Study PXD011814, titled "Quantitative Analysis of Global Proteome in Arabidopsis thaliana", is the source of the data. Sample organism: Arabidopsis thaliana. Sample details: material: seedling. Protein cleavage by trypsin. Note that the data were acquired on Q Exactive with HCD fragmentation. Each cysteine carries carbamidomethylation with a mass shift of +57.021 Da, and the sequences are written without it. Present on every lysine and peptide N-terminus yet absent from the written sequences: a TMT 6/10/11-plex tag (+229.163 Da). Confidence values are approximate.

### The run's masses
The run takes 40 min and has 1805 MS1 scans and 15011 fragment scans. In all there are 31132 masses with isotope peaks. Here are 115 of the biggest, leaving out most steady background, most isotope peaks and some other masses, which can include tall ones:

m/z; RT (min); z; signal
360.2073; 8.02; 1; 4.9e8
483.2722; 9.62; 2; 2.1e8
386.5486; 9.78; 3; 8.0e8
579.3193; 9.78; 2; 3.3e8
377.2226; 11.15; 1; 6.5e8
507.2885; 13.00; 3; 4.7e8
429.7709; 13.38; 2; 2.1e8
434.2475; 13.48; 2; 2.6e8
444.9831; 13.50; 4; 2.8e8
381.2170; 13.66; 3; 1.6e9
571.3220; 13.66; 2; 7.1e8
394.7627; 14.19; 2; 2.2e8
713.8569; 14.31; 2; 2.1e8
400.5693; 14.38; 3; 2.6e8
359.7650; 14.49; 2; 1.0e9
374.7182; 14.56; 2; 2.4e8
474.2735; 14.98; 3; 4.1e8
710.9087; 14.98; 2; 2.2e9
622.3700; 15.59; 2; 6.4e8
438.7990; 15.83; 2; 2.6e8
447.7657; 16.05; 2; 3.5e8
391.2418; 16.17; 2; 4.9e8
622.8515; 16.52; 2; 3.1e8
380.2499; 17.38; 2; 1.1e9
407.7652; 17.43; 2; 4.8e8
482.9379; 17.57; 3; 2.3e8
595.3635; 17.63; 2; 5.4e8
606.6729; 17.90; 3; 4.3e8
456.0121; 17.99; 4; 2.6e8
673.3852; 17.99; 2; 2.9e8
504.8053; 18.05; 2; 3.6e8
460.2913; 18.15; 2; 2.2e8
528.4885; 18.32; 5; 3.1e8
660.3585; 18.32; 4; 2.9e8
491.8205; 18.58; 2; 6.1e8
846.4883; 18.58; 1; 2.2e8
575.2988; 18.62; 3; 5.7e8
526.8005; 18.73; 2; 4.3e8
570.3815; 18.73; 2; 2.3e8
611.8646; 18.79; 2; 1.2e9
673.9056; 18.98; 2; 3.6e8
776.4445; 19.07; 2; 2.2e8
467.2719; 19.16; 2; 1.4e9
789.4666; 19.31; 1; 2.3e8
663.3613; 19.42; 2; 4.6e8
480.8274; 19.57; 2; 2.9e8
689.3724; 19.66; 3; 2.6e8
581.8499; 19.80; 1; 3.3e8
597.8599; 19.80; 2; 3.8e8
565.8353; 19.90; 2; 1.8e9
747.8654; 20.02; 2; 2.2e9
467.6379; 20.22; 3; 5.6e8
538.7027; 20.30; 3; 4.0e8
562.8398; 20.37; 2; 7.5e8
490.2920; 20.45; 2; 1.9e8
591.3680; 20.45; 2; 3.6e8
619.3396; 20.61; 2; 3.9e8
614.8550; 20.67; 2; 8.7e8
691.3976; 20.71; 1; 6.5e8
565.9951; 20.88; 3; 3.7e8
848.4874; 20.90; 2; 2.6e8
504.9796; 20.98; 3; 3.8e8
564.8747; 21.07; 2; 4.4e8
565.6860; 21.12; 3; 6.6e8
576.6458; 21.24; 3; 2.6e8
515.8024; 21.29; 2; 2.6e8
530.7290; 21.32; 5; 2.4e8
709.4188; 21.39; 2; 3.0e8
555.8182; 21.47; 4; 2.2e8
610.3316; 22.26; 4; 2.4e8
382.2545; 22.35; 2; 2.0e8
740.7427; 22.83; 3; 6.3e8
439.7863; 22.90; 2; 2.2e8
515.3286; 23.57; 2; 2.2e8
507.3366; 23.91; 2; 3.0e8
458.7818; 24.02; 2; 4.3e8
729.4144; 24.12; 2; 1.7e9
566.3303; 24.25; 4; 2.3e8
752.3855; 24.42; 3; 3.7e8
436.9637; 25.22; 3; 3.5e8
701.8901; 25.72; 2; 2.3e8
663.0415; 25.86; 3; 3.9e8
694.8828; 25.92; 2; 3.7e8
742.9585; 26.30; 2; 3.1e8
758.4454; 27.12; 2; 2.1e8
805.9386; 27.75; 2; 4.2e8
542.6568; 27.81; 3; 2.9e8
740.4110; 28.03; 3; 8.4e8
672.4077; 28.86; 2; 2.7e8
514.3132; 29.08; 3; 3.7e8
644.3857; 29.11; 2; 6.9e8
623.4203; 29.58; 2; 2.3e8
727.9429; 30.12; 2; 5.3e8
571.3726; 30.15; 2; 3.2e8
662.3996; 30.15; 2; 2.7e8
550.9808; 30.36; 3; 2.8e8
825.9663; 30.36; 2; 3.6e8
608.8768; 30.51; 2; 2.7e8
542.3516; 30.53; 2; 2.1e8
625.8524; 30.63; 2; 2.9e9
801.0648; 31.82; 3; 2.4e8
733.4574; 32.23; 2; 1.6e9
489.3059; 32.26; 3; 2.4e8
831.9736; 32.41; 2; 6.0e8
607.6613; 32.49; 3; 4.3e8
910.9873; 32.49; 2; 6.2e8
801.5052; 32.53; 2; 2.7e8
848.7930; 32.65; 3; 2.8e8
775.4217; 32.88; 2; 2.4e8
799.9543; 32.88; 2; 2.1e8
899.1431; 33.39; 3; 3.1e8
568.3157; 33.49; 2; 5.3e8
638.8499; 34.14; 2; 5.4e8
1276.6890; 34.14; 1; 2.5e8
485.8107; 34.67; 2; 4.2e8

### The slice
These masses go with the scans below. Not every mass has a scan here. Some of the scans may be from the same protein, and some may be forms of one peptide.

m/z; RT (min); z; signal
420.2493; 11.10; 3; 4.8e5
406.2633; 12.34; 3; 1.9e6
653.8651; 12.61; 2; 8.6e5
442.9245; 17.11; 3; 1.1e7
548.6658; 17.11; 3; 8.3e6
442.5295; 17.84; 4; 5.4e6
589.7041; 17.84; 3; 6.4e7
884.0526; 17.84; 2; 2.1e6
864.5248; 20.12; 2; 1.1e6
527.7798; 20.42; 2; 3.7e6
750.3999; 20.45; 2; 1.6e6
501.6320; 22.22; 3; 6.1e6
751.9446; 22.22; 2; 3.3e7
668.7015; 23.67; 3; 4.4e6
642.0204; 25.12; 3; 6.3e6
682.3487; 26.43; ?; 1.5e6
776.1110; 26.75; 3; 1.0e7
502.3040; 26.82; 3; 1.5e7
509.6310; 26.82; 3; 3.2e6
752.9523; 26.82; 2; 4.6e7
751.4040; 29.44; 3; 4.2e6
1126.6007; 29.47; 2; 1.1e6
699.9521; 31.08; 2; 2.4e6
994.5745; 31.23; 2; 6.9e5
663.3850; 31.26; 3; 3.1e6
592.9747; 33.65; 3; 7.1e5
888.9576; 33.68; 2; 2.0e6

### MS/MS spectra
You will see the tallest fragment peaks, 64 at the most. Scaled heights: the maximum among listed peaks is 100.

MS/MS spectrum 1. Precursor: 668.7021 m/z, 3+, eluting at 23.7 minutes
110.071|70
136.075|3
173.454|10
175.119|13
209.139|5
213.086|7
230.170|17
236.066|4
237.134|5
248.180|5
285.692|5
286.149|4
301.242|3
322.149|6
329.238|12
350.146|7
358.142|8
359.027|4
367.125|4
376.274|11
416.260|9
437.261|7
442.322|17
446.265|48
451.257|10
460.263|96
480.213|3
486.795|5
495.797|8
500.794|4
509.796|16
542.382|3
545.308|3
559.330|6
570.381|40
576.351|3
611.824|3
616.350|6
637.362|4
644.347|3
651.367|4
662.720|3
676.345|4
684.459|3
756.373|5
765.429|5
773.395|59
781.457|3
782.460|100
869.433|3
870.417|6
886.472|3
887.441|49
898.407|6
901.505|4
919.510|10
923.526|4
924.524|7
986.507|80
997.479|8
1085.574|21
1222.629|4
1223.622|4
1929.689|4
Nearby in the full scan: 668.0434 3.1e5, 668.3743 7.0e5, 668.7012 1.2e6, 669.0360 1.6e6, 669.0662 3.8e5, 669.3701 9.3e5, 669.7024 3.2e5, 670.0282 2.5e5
Interpretation: VIQPDHVVNPMEIQR [0.99]
From: hypothetical protein (AT9943_LOCUS23038, A0A7G2FJQ5)
Assigned peaks: y(1) at 175.119 | y(3) at 416.260 | y(4) at 545.308 | y(5) at 676.345 | y(6) at 773.395 | y(7) at 887.441 | y(8) at 986.507 | y(9) at 1085.574 | y(10) at 1222.629 | y(10)(2+) at 611.824 | b(1) at 329.238 | b(2) at 442.322 | b(3) at 570.381 | b(5) at 782.460 | b(6) at 919.510 | b(6)(2+) at 460.263 | b(7)(2+) at 509.796 | b(8)(2+) at 559.330 | b(9)(2+) at 616.350 | y(2)-NH3 at 286.149 | y(6)-NH3 at 756.373 | y(7)-H2O at 869.433 | y(7)-NH3 at 870.417 | b(5)-NH3 at 765.429 | b(6)-H2O at 901.505 | b(6)-H2O(2+) at 451.257 | b(7)-H2O(2+) at 500.794 | a(1) at 301.242 | a(3) at 542.382 | internal HV-CO at 209.139 | internal PD at 213.086 | internal HV at 237.134 | internal PDH at 350.146 | internal PME at 358.142 | Imm-H at 110.071 | cleaved tag at 230.170 | y(10) M+1 at 1223.622

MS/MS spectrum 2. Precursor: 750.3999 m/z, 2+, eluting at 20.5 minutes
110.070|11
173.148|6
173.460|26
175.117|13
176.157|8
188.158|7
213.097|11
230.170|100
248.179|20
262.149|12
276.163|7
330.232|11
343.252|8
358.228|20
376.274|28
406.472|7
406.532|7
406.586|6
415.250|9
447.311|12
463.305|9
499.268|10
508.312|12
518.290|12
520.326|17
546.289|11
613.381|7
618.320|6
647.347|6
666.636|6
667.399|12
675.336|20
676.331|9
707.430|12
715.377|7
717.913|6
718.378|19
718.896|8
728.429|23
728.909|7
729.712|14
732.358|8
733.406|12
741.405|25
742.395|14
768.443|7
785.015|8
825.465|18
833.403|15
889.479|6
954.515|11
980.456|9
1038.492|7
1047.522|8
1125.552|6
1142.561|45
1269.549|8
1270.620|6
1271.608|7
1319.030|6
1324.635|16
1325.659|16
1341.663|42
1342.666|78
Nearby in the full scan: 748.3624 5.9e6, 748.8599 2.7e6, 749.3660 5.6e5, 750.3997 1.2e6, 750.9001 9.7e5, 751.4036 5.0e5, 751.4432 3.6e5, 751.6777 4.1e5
Interpretation: QGMEGTFGSK [0.99]
From: Methylcrotonoyl-CoA carboxylase beta chain, mitochondrial (MCCB, Q9LDD8)
Assigned peaks: y(1) at 376.274 | y(2) at 463.305 | y(3) at 520.326 | y(4) at 667.399 | y(5) at 768.443 | y(6) at 825.465 | y(7) at 954.515 | y(9) at 1142.561 | b(1) at 358.228 | b(2) at 415.250 | b(3) at 546.289 | b(4) at 675.336 | b(5) at 732.358 | b(6) at 833.403 | b(7) at 980.456 | y(9)-NH3 at 1125.552 | a(1) at 330.232 | a(3) at 518.290 | precursor-H2O(2+) at 741.405 | cleaved tag at 230.170

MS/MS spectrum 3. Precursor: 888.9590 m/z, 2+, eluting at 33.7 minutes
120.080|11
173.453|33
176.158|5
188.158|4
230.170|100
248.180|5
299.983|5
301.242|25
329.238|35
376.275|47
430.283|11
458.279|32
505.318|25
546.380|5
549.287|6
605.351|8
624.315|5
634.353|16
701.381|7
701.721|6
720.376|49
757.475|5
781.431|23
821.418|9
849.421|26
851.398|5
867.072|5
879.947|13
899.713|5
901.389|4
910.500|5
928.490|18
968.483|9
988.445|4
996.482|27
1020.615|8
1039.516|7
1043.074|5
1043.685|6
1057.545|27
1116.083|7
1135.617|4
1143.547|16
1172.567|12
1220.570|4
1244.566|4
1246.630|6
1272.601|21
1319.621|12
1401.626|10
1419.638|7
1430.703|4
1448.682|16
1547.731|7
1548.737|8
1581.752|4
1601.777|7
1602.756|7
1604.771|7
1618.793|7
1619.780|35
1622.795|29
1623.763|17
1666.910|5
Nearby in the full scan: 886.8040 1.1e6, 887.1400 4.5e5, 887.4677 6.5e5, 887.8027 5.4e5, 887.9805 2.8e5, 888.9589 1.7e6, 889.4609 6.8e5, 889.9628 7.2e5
Interpretation: VEFDEFFEEK [0.99]
From: Beta-amylase 2, chloroplastic (BAM2, O65258)
Assigned peaks: y(1) at 376.275 | y(2) at 505.318 | y(3) at 634.353 | y(4) at 781.431 | y(5) at 928.490 | y(6) at 1057.545 | y(7) at 1172.567 | y(8) at 1319.621 | y(9) at 1448.682 | b(1) at 329.238 | b(2) at 458.279 | b(3) at 605.351 | b(4) at 720.376 | b(5) at 849.421 | b(6) at 996.482 | b(7) at 1143.547 | b(8) at 1272.601 | b(9) at 1401.626 | y(5)-H2O at 910.500 | y(6)-H2O at 1039.516 | a(1) at 301.242 | a(2) at 430.283 | a(5) at 821.418 | precursor-H2O(2+) at 879.947 | Imm-F at 120.080 | cleaved tag at 230.170

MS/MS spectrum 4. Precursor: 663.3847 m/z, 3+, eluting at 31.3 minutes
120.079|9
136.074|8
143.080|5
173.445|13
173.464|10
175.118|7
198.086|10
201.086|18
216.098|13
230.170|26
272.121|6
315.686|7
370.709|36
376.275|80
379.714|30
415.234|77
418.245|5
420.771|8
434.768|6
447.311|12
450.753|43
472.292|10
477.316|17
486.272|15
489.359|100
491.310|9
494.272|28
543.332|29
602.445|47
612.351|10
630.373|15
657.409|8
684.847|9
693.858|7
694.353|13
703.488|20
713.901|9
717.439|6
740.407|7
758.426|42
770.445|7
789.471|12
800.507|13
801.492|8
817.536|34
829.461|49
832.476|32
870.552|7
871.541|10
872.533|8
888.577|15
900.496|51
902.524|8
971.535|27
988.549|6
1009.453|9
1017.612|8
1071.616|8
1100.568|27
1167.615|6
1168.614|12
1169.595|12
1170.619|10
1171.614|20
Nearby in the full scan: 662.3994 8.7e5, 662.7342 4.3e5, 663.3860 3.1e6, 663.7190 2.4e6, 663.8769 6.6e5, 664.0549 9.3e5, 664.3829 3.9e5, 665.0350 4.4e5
Interpretation: ELASQAAAEANTLLK [0.99]
From: DEAD-box ATP-dependent RNA helicase 26 (RH26, Q9FNM7)
Assigned peaks: y(1) at 376.275 | y(2) at 489.359 | y(3) at 602.445 | y(4) at 703.488 | y(5) at 817.536 | y(6) at 888.577 | y(7) at 1017.612 | b(2) at 472.292 | b(3) at 543.332 | b(4) at 630.373 | b(5) at 758.426 | b(6) at 829.461 | b(7) at 900.496 | b(8) at 971.535 | b(9) at 1100.568 | b(10) at 1171.614 | y(5)-NH3 at 800.507 | y(6)-H2O at 870.552 | y(6)-NH3 at 871.541 | y(8)-NH3 at 1071.616 | b(4)-H2O at 612.351 | b(5)-H2O at 740.407 | internal AA at 143.080 | internal SQ-H2O at 198.086 | internal AE at 201.086 | internal SQ at 216.098 | internal AAE at 272.121 | cleaved tag at 230.170

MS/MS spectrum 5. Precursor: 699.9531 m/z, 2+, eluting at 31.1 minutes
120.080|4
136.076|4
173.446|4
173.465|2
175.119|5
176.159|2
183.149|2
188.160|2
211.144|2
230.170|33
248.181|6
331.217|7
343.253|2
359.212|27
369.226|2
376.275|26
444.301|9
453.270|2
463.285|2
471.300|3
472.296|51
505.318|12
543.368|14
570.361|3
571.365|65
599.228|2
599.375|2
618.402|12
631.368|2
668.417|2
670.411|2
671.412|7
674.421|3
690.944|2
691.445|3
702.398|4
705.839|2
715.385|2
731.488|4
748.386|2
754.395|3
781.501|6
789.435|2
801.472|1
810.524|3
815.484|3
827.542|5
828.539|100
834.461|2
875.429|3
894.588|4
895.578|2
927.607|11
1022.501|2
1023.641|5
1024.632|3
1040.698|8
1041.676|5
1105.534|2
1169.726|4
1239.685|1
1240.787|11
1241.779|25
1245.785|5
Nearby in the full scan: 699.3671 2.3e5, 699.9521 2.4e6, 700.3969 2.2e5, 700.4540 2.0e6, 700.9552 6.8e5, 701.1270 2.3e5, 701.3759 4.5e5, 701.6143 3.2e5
Interpretation: ELVPLLEK [0.99]
From: Chaperonin 60 subunit alpha 2, chloroplastic (CPN60A2, Q56XV8)
Assigned peaks: y(1) at 376.275 | y(2) at 505.318 | y(3) at 618.402 | y(4) at 731.488 | y(5) at 828.539 | y(6) at 927.607 | y(7) at 1040.698 | b(1) at 359.212 | b(2) at 472.296 | b(3) at 571.365 | b(4) at 668.417 | b(5) at 781.501 | b(6) at 894.588 | y(5)-H2O at 810.524 | a(1) at 331.217 | a(2) at 444.301 | a(3) at 543.368 | precursor-H2O(2+) at 690.944 | precursor-NH3(2+) at 691.445 | internal PL-CO at 183.149 | internal PL at 211.144 | internal PLLE at 453.270 | cleaved tag at 230.170

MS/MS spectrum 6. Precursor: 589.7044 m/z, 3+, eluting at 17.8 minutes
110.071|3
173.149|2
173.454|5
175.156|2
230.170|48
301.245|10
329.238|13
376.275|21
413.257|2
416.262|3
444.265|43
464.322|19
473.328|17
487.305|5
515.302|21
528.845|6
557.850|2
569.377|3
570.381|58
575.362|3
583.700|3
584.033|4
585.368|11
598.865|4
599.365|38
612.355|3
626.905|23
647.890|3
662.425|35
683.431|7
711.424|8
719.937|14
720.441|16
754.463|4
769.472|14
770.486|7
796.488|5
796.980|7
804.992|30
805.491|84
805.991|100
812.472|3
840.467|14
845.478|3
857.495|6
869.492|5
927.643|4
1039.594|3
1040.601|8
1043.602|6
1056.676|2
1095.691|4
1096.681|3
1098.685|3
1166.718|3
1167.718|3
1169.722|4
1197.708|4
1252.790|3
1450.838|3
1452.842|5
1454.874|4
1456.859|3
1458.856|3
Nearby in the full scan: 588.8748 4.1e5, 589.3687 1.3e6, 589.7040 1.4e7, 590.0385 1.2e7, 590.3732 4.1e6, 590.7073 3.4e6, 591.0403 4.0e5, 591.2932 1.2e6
Interpretation: VDAPVEKPPK [0.99]
From: Large ribosomal subunit protein eL6y (RPL6B, Q9C9C6) (or a close relative)
Assigned peaks: y(1) at 376.275 | y(2) at 473.328 | y(3) at 570.381 | y(4) at 927.643 | y(4)(2+) at 464.322 | y(5) at 1056.676 | y(5)(2+) at 528.845 | y(7)(2+) at 626.905 | y(8)(2+) at 662.425 | y(9)(2+) at 719.937 | b(1) at 329.238 | b(2) at 444.265 | b(3) at 515.302 | b(4) at 612.355 | b(5) at 711.424 | b(6) at 840.467 | b(7)(2+) at 599.365 | b(8)(2+) at 647.890 | y(6)-H2O(2+) at 569.377 | a(1) at 301.245 | a(3) at 487.305 | a(5) at 683.431 | a(6) at 812.472 | precursor-H2O(3+) at 583.700 | precursor-NH3(3+) at 584.033 | cleaved tag at 230.170 | y(9)(2+) M+1 at 720.441

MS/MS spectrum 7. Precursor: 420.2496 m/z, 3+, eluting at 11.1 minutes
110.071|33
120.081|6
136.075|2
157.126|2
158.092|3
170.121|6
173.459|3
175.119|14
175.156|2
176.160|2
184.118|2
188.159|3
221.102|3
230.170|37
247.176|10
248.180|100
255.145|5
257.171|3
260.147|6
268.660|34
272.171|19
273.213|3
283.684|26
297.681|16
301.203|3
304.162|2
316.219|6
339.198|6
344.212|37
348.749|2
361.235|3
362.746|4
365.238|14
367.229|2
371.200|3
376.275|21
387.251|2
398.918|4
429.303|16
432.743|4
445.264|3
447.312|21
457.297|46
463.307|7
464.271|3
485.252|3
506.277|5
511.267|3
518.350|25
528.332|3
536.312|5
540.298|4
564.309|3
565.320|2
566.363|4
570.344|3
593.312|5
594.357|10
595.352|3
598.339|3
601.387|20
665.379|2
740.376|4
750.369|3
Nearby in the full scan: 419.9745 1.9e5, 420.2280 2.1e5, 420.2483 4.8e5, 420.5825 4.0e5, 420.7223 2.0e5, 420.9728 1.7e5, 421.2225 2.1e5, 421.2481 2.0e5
Interpretation: NLHM[Oxidation]AAK [0.99]
From: Methylcrotonoyl-CoA carboxylase beta chain, mitochondrial (MCCB, Q9LDD8)
Assigned peaks: y(1) at 376.275 | y(2) at 447.312 | y(3) at 518.350 | y(4) at 665.379 | b(1) at 344.212 | b(2) at 457.297 | b(3) at 594.357 | b(3)(2+) at 297.681 | b(4)(2+) at 371.200 | y(4)-CH4SO at 601.387 | a(1) at 316.219 | a(2) at 429.303 | a(3) at 566.363 | precursor-CH4SO(3+) at 398.918 | Imm-H at 110.071 | cleaved tag at 230.170

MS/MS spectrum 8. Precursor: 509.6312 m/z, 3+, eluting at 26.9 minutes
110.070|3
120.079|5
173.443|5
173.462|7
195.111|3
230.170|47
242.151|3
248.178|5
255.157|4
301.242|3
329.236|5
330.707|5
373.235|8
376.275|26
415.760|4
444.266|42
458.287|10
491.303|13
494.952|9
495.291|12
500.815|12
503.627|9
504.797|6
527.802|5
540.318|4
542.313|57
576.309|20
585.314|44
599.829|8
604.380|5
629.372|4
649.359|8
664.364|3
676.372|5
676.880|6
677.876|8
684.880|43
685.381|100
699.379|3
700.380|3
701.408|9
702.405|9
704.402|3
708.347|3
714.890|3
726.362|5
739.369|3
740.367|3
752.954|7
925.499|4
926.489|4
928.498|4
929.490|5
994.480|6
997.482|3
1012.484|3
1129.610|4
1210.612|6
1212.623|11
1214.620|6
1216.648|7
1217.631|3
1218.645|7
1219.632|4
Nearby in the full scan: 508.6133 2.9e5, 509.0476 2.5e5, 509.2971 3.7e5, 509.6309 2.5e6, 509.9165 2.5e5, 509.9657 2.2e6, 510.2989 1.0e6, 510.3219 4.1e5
Interpretation: unassigned

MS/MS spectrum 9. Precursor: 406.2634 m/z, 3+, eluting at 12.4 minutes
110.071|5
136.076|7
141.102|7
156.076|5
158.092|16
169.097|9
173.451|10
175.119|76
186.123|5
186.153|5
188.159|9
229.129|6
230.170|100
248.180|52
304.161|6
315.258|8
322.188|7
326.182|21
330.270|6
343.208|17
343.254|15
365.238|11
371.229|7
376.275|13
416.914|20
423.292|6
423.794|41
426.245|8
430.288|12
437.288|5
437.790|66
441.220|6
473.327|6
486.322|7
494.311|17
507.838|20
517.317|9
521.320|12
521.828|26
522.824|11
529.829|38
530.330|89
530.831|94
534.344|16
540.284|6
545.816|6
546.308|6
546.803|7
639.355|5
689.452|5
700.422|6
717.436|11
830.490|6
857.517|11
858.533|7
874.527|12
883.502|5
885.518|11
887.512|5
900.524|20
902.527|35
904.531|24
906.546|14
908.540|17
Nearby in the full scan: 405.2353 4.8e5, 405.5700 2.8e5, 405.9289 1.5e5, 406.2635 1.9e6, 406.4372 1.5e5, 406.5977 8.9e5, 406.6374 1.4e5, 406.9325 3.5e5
Interpretation: LSSKPAR [0.99]
From: hypothetical protein (AT9943_LOCUS23038, A0A7G2FJQ5)
Assigned peaks: y(1) at 175.119 | y(3) at 343.208 | y(6) at 874.527 | b(1) at 343.254 | b(2) at 430.288 | b(3) at 517.317 | b(4)(2+) at 437.790 | b(5)(2+) at 486.322 | y(1)-NH3 at 158.092 | y(2)-NH3 at 229.129 | y(3)-NH3 at 326.182 | a(1) at 315.258 | cleaved tag at 230.170

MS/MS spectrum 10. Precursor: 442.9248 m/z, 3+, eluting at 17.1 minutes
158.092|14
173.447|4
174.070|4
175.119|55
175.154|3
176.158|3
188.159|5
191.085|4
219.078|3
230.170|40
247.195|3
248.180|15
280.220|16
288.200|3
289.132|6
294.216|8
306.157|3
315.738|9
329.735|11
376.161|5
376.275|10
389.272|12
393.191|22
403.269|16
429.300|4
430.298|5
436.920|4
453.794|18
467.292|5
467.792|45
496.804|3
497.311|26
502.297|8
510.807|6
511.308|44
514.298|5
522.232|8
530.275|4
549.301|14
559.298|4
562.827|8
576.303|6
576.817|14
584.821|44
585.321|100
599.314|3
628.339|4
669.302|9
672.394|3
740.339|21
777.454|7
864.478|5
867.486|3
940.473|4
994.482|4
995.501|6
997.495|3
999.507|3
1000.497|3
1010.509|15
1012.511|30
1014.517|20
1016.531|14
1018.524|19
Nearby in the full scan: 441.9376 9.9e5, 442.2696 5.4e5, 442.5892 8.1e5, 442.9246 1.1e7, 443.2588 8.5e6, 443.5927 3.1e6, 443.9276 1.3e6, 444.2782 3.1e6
Interpretation: KAFESMR [0.99]
From: hypothetical protein (At2g44310, A0A178VQV6)
Assigned peaks: y(1) at 175.119 | y(2) at 306.157 | y(3) at 393.191 | y(4) at 522.232 | y(5) at 669.302 | y(6) at 740.339 | b(1)(2+) at 294.216 | b(2)(2+) at 329.735 | b(3)(2+) at 403.269 | b(4)(2+) at 467.792 | b(5)(2+) at 511.308 | y(1)-NH3 at 158.092 | y(2)-NH3 at 289.132 | y(3)-NH3 at 376.161 | b(5)-H2O(2+) at 502.297 | precursor-H2O(3+) at 436.920 | cleaved tag at 230.170

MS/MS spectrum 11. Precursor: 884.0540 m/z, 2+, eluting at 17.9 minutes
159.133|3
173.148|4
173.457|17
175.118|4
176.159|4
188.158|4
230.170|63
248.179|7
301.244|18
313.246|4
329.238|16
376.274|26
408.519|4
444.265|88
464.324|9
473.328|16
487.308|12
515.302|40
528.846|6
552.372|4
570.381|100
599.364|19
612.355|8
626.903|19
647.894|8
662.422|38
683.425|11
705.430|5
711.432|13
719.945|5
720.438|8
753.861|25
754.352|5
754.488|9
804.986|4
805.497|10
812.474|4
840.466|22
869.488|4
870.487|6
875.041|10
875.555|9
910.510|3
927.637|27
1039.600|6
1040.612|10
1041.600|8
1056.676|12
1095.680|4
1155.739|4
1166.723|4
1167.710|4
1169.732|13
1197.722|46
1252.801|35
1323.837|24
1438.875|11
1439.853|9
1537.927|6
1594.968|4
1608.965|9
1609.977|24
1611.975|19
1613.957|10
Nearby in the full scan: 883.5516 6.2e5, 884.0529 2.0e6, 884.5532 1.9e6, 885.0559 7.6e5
Same neutral mass as scan 6, in a different charge state and at about the same time. Recurring here: that scan's y(1), y(2), y(3), y(4), y(5), y(5)(2+), y(7)(2+) and y(8)(2+).
Interpretation: VDAPVEKPPK [0.99]
From: Large ribosomal subunit protein eL6y (RPL6B, Q9C9C6) (or a close relative)
Assigned peaks: y(1) at 376.274 | y(2) at 473.328 | y(3) at 570.381 | y(4) at 927.637 | y(5) at 1056.676 | y(5)(2+) at 528.846 | y(6) at 1155.739 | y(7) at 1252.801 | y(7)(2+) at 626.903 | y(8) at 1323.837 | y(8)(2+) at 662.422 | y(9) at 1438.875 | b(1) at 329.238 | b(2) at 444.265 | b(3) at 515.302 | b(4) at 612.355 | b(6) at 840.466 | b(7) at 1197.722 | b(7)(2+) at 599.364 | b(8)(2+) at 647.894 | y(3)-H2O at 552.372 | a(1) at 301.244 | a(3) at 487.308 | a(6) at 812.474 | a(7) at 1169.732 | precursor-H2O(2+) at 875.041 | internal PVEK at 683.425 | cleaved tag at 230.170

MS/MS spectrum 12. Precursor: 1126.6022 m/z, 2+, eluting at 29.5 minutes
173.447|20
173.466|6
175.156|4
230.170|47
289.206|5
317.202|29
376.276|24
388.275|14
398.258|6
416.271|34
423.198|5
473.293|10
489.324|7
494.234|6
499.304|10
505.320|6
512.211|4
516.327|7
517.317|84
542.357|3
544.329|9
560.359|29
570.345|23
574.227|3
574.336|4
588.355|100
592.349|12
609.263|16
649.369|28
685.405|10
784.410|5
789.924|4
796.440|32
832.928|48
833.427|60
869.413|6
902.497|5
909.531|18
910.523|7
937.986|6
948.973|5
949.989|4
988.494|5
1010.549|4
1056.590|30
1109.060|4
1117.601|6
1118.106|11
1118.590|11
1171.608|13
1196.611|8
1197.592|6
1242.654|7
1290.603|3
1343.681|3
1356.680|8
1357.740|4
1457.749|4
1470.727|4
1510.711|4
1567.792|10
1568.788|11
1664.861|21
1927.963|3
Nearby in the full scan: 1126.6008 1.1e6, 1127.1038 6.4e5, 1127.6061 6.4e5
Interpretation: SVTAPPNNADFLFGSEK [0.99]
From: hypothetical protein (AT9943_LOCUS23038, A0A7G2FJQ5)
Assigned peaks: y(1) at 376.276 | y(2) at 505.320 | y(3) at 592.349 | y(4) at 649.369 | y(5) at 796.440 | y(6) at 909.531 | y(7) at 1056.590 | y(8) at 1171.608 | y(9) at 1242.654 | y(10) at 1356.680 | y(11) at 1470.727 | y(12) at 1567.792 | y(12)(2+) at 784.410 | y(13) at 1664.861 | y(13)(2+) at 832.928 | b(1) at 317.202 | b(2) at 416.271 | b(3) at 517.317 | b(4) at 588.355 | b(5) at 685.405 | b(8) at 1010.549 | b(10) at 1196.611 | b(11) at 1343.681 | y(3)-H2O at 574.336 | b(2)-H2O at 398.258 | b(3)-H2O at 499.304 | b(4)-H2O at 570.345 | a(1) at 289.206 | a(2) at 388.275 | a(3) at 489.324 | a(4) at 560.359 | precursor-H2O(2+) at 1117.601 | internal PPNN at 423.198 | internal PPNNA at 494.234 | internal PNNAD at 512.211 | internal PPNNAD at 609.263 | cleaved tag at 230.170 | y(13)(2+) M+1 at 833.427 | precursor-H2O(2+) M+1 at 1118.106 | y(12) M+1 at 1568.788

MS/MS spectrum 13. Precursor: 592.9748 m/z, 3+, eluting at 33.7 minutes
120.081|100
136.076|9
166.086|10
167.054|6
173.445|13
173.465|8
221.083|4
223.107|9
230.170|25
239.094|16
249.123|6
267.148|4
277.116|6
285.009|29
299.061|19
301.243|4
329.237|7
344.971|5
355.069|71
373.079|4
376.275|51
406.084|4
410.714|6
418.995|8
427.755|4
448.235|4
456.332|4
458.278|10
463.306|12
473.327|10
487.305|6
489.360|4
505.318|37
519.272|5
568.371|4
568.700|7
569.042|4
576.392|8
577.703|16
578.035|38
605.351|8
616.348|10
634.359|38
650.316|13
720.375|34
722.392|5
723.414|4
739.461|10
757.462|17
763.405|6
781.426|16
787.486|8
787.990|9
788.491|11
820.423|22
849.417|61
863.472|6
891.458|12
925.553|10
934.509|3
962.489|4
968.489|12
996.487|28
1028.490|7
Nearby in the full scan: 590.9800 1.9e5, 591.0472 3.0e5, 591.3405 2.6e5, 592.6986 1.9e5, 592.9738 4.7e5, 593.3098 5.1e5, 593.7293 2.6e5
Same neutral mass as scan 3, at another charge and at about the same time. The peaks in common include that scan's b(3), b(4), b(5), b(6), y(1), y(2), y(3) and y(4).
Interpretation: VEFDEFFEEK [0.99]
From: Beta-amylase 2, chloroplastic (BAM2, O65258)
Assigned peaks: y(1) at 376.275 | y(2) at 505.318 | y(3) at 634.359 | y(4) at 781.426 | b(1) at 329.237 | b(2) at 458.278 | b(3) at 605.351 | b(4) at 720.375 | b(5) at 849.417 | b(6) at 996.487 | y(2)-H2O at 487.305 | y(3)-H2O at 616.348 | a(1) at 301.243 | a(6) at 968.489 | internal EF-CO at 249.123 | internal EF at 277.116 | Imm-F at 120.081 | cleaved tag at 230.170

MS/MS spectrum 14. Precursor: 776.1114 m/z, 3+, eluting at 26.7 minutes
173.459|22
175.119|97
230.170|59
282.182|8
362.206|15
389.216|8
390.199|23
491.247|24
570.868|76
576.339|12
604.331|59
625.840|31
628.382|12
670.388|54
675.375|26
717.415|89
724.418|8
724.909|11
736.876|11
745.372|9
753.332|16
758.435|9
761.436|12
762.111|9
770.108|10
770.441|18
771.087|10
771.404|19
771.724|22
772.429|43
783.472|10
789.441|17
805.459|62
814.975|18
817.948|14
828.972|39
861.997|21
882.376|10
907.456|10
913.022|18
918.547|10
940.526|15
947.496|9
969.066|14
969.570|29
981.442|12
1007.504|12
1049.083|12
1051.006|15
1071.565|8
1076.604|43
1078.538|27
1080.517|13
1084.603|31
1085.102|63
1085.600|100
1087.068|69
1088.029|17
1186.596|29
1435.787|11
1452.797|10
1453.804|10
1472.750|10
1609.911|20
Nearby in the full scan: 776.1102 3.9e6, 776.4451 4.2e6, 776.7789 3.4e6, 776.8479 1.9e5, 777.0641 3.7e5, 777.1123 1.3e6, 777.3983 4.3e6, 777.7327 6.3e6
Interpretation: CTILPQEDKIPAIVDR [0.99]
From: Alanine aminotransferase 1, mitochondrial (ALAAT1, F4I7I0)
Assigned peaks: y(1) at 175.119 | y(3) at 389.216 | y(6) at 670.388 | y(7) at 783.472 | y(8)(2+) at 570.868 | y(9)(2+) at 628.382 | y(12) at 1609.911 | y(12)(2+) at 805.459 | y(13)(2+) at 861.997 | y(14)(2+) at 918.547 | y(15)(2+) at 969.066 | b(1) at 390.199 | b(2) at 491.247 | b(3) at 604.331 | b(4) at 717.415 | b(7) at 1071.565 | b(8) at 1186.596 | b(9)(2+) at 772.429 | b(10)(2+) at 828.972 | b(12)(2+) at 913.022 | b(15)(2+) at 1076.604 | a(1) at 362.206 | a(3) at 576.339 | precursor-H2O(3+) at 770.108 | precursor-NH3(3+) at 770.441 | internal IPA at 282.182 | internal PQEDKI at 940.526 | cleaved tag at 230.170 | y(15)(2+) M+1 at 969.570

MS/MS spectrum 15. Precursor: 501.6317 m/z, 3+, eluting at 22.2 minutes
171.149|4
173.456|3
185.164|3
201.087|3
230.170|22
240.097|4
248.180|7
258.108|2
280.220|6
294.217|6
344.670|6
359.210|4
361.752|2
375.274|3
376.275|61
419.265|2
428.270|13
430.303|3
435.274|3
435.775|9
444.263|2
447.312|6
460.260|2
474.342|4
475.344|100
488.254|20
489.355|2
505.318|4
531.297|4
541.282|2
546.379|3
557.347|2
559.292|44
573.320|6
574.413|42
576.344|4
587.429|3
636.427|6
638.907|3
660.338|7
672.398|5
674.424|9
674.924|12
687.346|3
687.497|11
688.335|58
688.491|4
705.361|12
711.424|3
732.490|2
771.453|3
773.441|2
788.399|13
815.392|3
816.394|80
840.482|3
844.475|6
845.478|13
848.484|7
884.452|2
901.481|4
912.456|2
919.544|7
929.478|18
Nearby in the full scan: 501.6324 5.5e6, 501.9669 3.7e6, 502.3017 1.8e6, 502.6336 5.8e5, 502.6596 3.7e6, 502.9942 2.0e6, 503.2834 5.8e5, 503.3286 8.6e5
Interpretation: EEAEQLVVK [0.99]
From: Proteasome subunit beta type-6 (PBA1, Q8LD27)
Assigned peaks: y(1) at 376.275 | y(2) at 475.344 | y(3) at 574.413 | y(4) at 687.497 | b(1) at 359.210 | b(2) at 488.254 | b(3) at 559.292 | b(4) at 688.335 | b(5) at 816.394 | b(6) at 929.478 | b(3)-H2O at 541.282 | b(6)-NH3 at 912.456 | a(2) at 460.260 | a(3) at 531.297 | a(4) at 660.338 | a(5) at 788.399 | a(6) at 901.481 | internal EA at 201.087 | internal EQ-H2O at 240.097 | internal EQ at 258.108 | cleaved tag at 230.170

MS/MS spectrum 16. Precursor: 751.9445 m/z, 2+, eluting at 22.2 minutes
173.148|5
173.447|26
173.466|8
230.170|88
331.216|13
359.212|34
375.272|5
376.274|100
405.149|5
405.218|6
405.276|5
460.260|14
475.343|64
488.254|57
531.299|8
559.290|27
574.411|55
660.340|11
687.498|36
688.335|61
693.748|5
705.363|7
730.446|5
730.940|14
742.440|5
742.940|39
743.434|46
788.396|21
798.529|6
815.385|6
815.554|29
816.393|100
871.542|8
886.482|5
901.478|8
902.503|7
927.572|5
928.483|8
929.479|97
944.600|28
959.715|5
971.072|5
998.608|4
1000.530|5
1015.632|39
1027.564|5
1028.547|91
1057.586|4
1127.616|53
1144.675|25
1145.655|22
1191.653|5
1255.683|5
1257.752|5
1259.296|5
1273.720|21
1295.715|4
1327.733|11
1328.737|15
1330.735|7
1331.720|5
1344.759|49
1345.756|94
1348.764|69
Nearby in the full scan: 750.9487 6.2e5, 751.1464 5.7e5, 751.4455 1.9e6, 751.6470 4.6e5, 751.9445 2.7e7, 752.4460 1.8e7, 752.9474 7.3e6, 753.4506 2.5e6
Same neutral mass as scan 15, at another charge and at about the same time. The peaks in common include that scan's b(3), b(4), b(5), b(6), y(1), y(2), y(3) and y(4).
Interpretation: EEAEQLVVK [0.99]
From: Proteasome subunit beta type-6 (PBA1, Q8LD27)
Assigned peaks: y(1) at 376.274 | y(2) at 475.343 | y(3) at 574.411 | y(4) at 687.498 | y(5) at 815.554 | y(6) at 944.600 | y(7) at 1015.632 | y(8) at 1144.675 | b(1) at 359.212 | b(2) at 488.254 | b(3) at 559.290 | b(4) at 688.335 | b(5) at 816.393 | b(6) at 929.479 | b(7) at 1028.547 | b(8) at 1127.616 | y(5)-NH3 at 798.529 | y(6)-NH3 at 927.572 | y(7)-NH3 at 998.608 | a(1) at 331.216 | a(2) at 460.260 | a(3) at 531.299 | a(4) at 660.340 | a(5) at 788.396 | a(6) at 901.478 | precursor-H2O(2+) at 742.940 | precursor-NH3(2+) at 743.434 | cleaved tag at 230.170

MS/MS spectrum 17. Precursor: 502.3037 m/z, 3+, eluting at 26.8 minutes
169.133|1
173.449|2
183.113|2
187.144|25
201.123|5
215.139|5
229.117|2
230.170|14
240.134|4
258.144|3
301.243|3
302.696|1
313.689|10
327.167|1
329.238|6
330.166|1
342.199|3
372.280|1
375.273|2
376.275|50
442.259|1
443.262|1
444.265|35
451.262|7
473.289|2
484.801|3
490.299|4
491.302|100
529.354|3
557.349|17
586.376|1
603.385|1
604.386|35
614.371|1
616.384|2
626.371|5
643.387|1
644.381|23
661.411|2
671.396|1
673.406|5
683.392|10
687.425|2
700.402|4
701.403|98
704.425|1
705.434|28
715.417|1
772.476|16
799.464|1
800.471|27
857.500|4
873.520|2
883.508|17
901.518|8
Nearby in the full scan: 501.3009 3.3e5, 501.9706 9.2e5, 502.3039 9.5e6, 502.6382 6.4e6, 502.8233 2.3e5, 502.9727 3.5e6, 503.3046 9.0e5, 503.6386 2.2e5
Interpretation: VDISGVTLDK [0.99]
From: Large ribosomal subunit protein eL6y (RPL6B, Q9C9C6) (or a close relative)
Assigned peaks: y(1) at 376.275 | y(2) at 491.302 | y(3) at 604.386 | y(3)(2+) at 302.696 | y(4) at 705.434 | b(1) at 329.238 | b(2) at 444.265 | b(3) at 557.349 | b(4) at 644.381 | b(5) at 701.403 | b(6) at 800.471 | b(7) at 901.518 | y(2)-H2O at 473.289 | y(3)-H2O at 586.376 | y(4)-H2O at 687.425 | b(4)-H2O at 626.371 | b(5)-H2O at 683.392 | b(7)-H2O at 883.508 | a(1) at 301.243 | a(3) at 529.354 | a(4) at 616.384 | a(5) at 673.406 | a(6) at 772.476 | a(7) at 873.520 | internal IS-H2O at 183.113 | internal TL-CO at 187.144 | internal IS at 201.123 | internal TL at 215.139 | internal DI at 229.117 | internal ISG-H2O at 240.134 | internal ISG at 258.144 | internal TLD at 330.166 | cleaved tag at 230.170

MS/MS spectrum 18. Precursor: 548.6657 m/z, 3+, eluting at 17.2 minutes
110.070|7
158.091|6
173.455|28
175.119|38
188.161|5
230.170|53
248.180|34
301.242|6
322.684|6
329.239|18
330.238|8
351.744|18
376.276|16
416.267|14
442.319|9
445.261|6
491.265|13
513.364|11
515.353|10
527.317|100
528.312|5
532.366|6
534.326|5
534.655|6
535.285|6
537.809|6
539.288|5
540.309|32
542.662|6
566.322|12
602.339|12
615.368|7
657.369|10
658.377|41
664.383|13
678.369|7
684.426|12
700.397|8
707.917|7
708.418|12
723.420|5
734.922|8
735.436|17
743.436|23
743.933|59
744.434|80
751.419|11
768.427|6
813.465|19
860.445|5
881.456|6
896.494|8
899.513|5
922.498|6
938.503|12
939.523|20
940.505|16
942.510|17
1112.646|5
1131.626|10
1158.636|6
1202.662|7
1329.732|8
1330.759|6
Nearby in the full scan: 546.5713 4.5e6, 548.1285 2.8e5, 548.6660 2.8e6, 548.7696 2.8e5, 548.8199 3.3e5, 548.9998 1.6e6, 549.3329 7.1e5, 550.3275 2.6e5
Interpretation: VLAGGGEEAVKR [0.99]
From: Methylcrotonoyl-CoA carboxylase beta chain, mitochondrial (MCCB, Q9LDD8)
Assigned peaks: y(1) at 175.119 | y(4)(2+) at 351.744 | y(5)(2+) at 416.267 | y(8)(2+) at 537.809 | y(9) at 1131.626 | y(9)(2+) at 566.322 | y(10) at 1202.662 | y(11)(2+) at 658.377 | b(1) at 329.239 | b(2) at 442.319 | b(3) at 513.364 | b(6) at 684.426 | b(7) at 813.465 | b(8) at 942.510 | b(11)(2+) at 735.436 | y(1)-NH3 at 158.091 | y(2)-NH3 at 515.353 | a(1) at 301.242 | precursor-H2O(3+) at 542.662 | cleaved tag at 230.170

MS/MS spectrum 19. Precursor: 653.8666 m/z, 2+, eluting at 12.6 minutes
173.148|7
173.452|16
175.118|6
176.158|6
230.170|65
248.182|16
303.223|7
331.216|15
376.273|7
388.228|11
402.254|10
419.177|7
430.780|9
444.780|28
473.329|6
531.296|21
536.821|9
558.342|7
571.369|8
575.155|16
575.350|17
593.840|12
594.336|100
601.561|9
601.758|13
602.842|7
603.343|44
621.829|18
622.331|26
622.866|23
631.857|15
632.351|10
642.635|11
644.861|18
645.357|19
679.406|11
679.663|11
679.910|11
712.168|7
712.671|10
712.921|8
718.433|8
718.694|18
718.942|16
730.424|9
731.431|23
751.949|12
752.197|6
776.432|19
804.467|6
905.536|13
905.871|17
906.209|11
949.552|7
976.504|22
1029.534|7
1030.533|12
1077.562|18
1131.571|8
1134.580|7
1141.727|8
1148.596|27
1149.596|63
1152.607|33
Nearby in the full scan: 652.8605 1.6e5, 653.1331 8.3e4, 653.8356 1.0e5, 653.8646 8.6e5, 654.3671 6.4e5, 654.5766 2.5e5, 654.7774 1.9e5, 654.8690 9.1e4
Interpretation: TAEKPSDT [0.70]
From: Serine-threonine kinase receptor-associated protein (At1g52730, Q9SSS7), if the peptide is right
Assigned peaks: y(4) at 419.177 | y(5) at 776.432 | y(7) at 976.504 | b(1) at 331.216 | b(2) at 402.254 | b(3) at 531.296 | b(4)(2+) at 444.780 | b(6)(2+) at 536.821 | b(7)(2+) at 594.336 | a(1) at 303.223 | precursor-H2O(2+) at 644.861 | precursor-NH3(2+) at 645.357 | internal AEK at 558.342 | cleaved tag at 230.170

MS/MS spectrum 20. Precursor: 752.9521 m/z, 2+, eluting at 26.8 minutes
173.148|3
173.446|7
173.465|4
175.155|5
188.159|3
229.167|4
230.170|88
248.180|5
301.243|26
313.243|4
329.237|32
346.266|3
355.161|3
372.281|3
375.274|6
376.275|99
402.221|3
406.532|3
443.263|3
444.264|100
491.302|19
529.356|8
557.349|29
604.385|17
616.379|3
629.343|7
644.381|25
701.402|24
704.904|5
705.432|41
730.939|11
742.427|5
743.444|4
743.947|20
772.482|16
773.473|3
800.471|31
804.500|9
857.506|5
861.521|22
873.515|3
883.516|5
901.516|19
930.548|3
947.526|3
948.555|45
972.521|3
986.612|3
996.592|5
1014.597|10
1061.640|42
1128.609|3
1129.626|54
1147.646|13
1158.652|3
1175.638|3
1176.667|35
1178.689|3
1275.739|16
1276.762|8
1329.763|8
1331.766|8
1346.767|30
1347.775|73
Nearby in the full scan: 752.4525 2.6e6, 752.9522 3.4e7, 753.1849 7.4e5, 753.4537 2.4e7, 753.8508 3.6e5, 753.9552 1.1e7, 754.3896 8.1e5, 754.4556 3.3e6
Same neutral mass as scan 17, at another charge and at about the same time. Shared peaks include scan 17's b(4), b(5), b(6), b(7), y(1), y(2), y(3) and y(4).
Interpretation: VDISGVTLDK [0.99]
From: Large ribosomal subunit protein eL6y (RPL6B, Q9C9C6) (or a close relative)
Assigned peaks: y(1) at 376.275 | y(2) at 491.302 | y(3) at 604.385 | y(4) at 705.432 | y(5) at 804.500 | y(6) at 861.521 | y(7) at 948.555 | y(8) at 1061.640 | y(9) at 1176.667 | b(1) at 329.237 | b(2) at 444.264 | b(3) at 557.349 | b(4) at 644.381 | b(5) at 701.402 | b(6) at 800.471 | b(7) at 901.516 | b(8) at 1014.597 | b(9) at 1129.626 | y(7)-H2O at 930.548 | y(9)-H2O at 1158.652 | b(8)-H2O at 996.592 | a(1) at 301.243 | a(3) at 529.356 | a(8) at 986.612 | precursor-H2O(2+) at 743.947 | cleaved tag at 230.170

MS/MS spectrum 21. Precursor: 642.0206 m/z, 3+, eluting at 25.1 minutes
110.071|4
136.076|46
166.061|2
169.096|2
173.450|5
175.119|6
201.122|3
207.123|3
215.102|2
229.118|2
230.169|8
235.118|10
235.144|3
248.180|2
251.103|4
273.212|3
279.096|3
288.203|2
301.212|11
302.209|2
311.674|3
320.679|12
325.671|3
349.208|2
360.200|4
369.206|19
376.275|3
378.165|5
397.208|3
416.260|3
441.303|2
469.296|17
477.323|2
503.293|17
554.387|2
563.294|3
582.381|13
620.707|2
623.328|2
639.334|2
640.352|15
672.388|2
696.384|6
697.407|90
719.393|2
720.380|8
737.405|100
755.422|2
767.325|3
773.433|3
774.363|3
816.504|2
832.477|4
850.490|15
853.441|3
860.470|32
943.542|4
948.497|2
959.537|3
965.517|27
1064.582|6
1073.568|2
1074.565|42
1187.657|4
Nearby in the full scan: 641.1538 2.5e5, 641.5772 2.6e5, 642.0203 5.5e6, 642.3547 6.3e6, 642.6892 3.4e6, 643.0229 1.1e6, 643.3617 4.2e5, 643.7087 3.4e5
Interpretation: APALDYVDIPHSQIR [0.99]
From: Dihydrolipoyllysine-residue acetyltransferase component 3 of pyruvate dehydrogenase complex, mitochondrial (At1g54220, Q5M729)
Assigned peaks: y(1) at 175.119 | y(2) at 288.203 | y(3) at 416.260 | y(4) at 503.293 | y(5) at 640.352 | y(5)(2+) at 320.679 | y(6) at 737.405 | y(6)(2+) at 369.206 | y(7) at 850.490 | y(8) at 965.517 | y(9) at 1064.582 | b(3) at 469.296 | b(4) at 582.381 | b(5) at 697.407 | b(6) at 860.470 | b(7) at 959.537 | b(8) at 1074.565 | b(9) at 1187.657 | y(5)-NH3 at 623.328 | y(5)-H2O(2+) at 311.674 | y(6)-H2O at 719.393 | y(6)-NH3 at 720.380 | y(6)-H2O(2+) at 360.200 | y(7)-H2O at 832.477 | y(8)-NH3 at 948.497 | a(1) at 273.212 | a(3) at 441.303 | a(4) at 554.387 | internal PA at 169.096 | internal LD-CO at 201.122 | internal PH-CO at 207.123 | internal VD at 215.102 | internal LD at 229.118 | internal PH at 235.118 | internal DY-CO at 251.103 | internal DY at 279.096 | internal DYV at 378.165 | internal PALD at 397.208 | internal PHSQI at 563.294 | Imm-H at 110.071 | Imm-Y at 136.076 | cleaved tag at 230.169

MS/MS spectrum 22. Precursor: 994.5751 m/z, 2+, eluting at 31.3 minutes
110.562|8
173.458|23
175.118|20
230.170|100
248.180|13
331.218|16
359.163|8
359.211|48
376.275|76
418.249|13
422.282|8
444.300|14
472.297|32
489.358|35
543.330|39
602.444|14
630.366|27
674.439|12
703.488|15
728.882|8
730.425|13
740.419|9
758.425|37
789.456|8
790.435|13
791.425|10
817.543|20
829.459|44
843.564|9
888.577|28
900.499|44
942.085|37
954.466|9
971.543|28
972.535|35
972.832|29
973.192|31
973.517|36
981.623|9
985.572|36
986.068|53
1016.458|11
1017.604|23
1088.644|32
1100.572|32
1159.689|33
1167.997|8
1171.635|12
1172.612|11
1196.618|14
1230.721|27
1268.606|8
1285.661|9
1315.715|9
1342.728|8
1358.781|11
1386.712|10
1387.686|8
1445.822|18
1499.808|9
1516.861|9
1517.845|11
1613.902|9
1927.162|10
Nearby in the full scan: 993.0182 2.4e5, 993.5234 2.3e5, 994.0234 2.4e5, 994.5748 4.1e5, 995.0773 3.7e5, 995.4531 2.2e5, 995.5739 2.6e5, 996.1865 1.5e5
Same neutral mass as scan 4, at another charge and at about the same time. Recurring here: scan 4's b(10), y(1), y(2), y(3), y(4), y(5), y(6) and y(7).
Interpretation: ELASQAAAEANTLLK [0.99]
From: DEAD-box ATP-dependent RNA helicase 26 (RH26, Q9FNM7)
Assigned peaks: y(1) at 376.275 | y(2) at 489.358 | y(3) at 602.444 | y(4) at 703.488 | y(5) at 817.543 | y(6) at 888.577 | y(7) at 1017.604 | y(8) at 1088.644 | y(9) at 1159.689 | y(10) at 1230.721 | y(11) at 1358.781 | y(12) at 1445.822 | y(13) at 1516.861 | b(1) at 359.211 | b(2) at 472.297 | b(3) at 543.330 | b(4) at 630.366 | b(5) at 758.425 | b(6) at 829.459 | b(7) at 900.499 | b(8) at 971.543 | b(9) at 1100.572 | b(10) at 1171.635 | b(11) at 1285.661 | b(12) at 1386.712 | b(13) at 1499.808 | b(5)-H2O at 740.419 | a(1) at 331.218 | a(2) at 444.300 | a(5) at 730.425 | precursor-H2O(2+) at 985.572 | precursor-NH3(2+) at 986.068 | cleaved tag at 230.170

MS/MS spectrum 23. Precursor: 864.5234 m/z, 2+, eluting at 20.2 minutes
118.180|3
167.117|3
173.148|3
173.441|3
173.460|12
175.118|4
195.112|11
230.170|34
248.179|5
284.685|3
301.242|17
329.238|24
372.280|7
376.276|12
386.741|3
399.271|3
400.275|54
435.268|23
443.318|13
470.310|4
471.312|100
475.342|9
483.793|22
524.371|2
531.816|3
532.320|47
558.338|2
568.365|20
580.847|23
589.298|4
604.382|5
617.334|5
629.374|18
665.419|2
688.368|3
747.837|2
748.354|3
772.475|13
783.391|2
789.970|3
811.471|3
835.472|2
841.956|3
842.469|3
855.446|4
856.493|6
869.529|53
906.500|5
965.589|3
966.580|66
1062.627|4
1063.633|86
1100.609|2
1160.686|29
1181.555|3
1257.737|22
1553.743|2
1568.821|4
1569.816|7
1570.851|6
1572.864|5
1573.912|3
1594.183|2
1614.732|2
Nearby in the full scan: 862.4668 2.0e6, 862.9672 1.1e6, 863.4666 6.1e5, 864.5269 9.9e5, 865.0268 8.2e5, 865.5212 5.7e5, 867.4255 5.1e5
Interpretation: VAAPPPPPPAEVK [0.99]
From: hypothetical protein (AT9943_LOCUS23038, A0A7G2FJQ5)
Assigned peaks: y(1) at 376.276 | y(2) at 475.342 | y(3) at 604.382 | y(5) at 772.475 | y(6) at 869.529 | y(6)(2+) at 435.268 | y(7) at 966.580 | y(7)(2+) at 483.793 | y(8) at 1063.633 | y(8)(2+) at 532.320 | y(9) at 1160.686 | y(9)(2+) at 580.847 | y(10) at 1257.737 | y(10)(2+) at 629.374 | b(1) at 329.238 | b(2) at 400.275 | b(3) at 471.312 | b(4) at 568.365 | b(5) at 665.419 | a(1) at 301.242 | a(2) at 372.280 | a(3) at 443.318 | internal PP-CO at 167.117 | internal PP at 195.112 | internal PPPPAE at 589.298 | cleaved tag at 230.170

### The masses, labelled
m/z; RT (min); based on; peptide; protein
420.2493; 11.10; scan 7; NLHM[Oxidation]AAK; MCCB
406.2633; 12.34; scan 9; LSSKPAR; hypothetical protein (A0A7G2FJQ5)
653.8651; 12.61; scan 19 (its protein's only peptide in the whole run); TAEKPSDT (uncertain); Serine-threonine kinase receptor-associated protein (Q9SSS7), if the peptide is right (rests on one peptide)
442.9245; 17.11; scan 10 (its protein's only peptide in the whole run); KAFESMR; hypothetical protein (A0A178VQV6) (rests on one peptide)
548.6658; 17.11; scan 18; VLAGGGEEAVKR; MCCB
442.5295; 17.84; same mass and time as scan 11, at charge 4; VDAPVEKPPK; RPL6B (or a close relative)
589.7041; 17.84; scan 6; VDAPVEKPPK; RPL6B (or a close relative)
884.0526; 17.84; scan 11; VDAPVEKPPK; RPL6B (or a close relative)
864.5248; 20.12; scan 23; VAAPPPPPPAEVK; hypothetical protein (A0A7G2FJQ5)
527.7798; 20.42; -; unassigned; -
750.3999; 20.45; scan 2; QGMEGTFGSK; MCCB
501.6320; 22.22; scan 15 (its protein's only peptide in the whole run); EEAEQLVVK; PBA1 (rests on one peptide)
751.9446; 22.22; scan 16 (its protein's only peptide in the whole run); EEAEQLVVK; PBA1 (rests on one peptide)
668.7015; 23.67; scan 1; VIQPDHVVNPMEIQR; hypothetical protein (A0A7G2FJQ5)
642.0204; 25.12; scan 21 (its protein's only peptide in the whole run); APALDYVDIPHSQIR; At1g54220 (rests on one peptide)
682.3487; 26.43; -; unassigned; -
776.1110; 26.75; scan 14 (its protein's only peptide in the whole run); CTILPQEDKIPAIVDR; ALAAT1 (rests on one peptide)
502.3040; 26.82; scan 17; VDISGVTLDK; RPL6B (or a close relative)
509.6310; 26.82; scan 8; unassigned; -
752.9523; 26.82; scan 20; VDISGVTLDK; RPL6B (or a close relative)
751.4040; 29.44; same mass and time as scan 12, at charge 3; SVTAPPNNADFLFGSEK; hypothetical protein (A0A7G2FJQ5)
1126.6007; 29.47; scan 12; SVTAPPNNADFLFGSEK; hypothetical protein (A0A7G2FJQ5)
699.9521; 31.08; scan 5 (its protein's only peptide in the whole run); ELVPLLEK; CPN60A2 (rests on one peptide)
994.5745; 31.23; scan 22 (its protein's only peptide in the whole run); ELASQAAAEANTLLK; RH26 (rests on one peptide)
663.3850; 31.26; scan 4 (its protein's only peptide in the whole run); ELASQAAAEANTLLK; RH26 (rests on one peptide)
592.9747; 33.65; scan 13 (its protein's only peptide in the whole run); VEFDEFFEEK; BAM2 (rests on one peptide)
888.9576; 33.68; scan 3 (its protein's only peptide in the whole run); VEFDEFFEEK; BAM2 (rests on one peptide)

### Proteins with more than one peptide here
- Scans 1, 9, 12 and 23: 4 peptides of hypothetical protein (AT9943_LOCUS23038, A0A7G2FJQ5). These scans cover residues 139-145, 186-215 and 232-246 of its 518 residues.
- Scans 2, 7 and 18: 3 peptides of Methylcrotonoyl-CoA carboxylase beta chain, mitochondrial (MCCB, Q9LDD8). These scans cover residues 82-93 and 311-327 of its 587 residues.
- Scans 6, 11, 17 and 20: 2 peptides of Large ribosomal subunit protein eL6y (RPL6B, Q9C9C6). These scans cover residues 54-63 and 146-155 of its 233 residues. Each could also come from a close relative.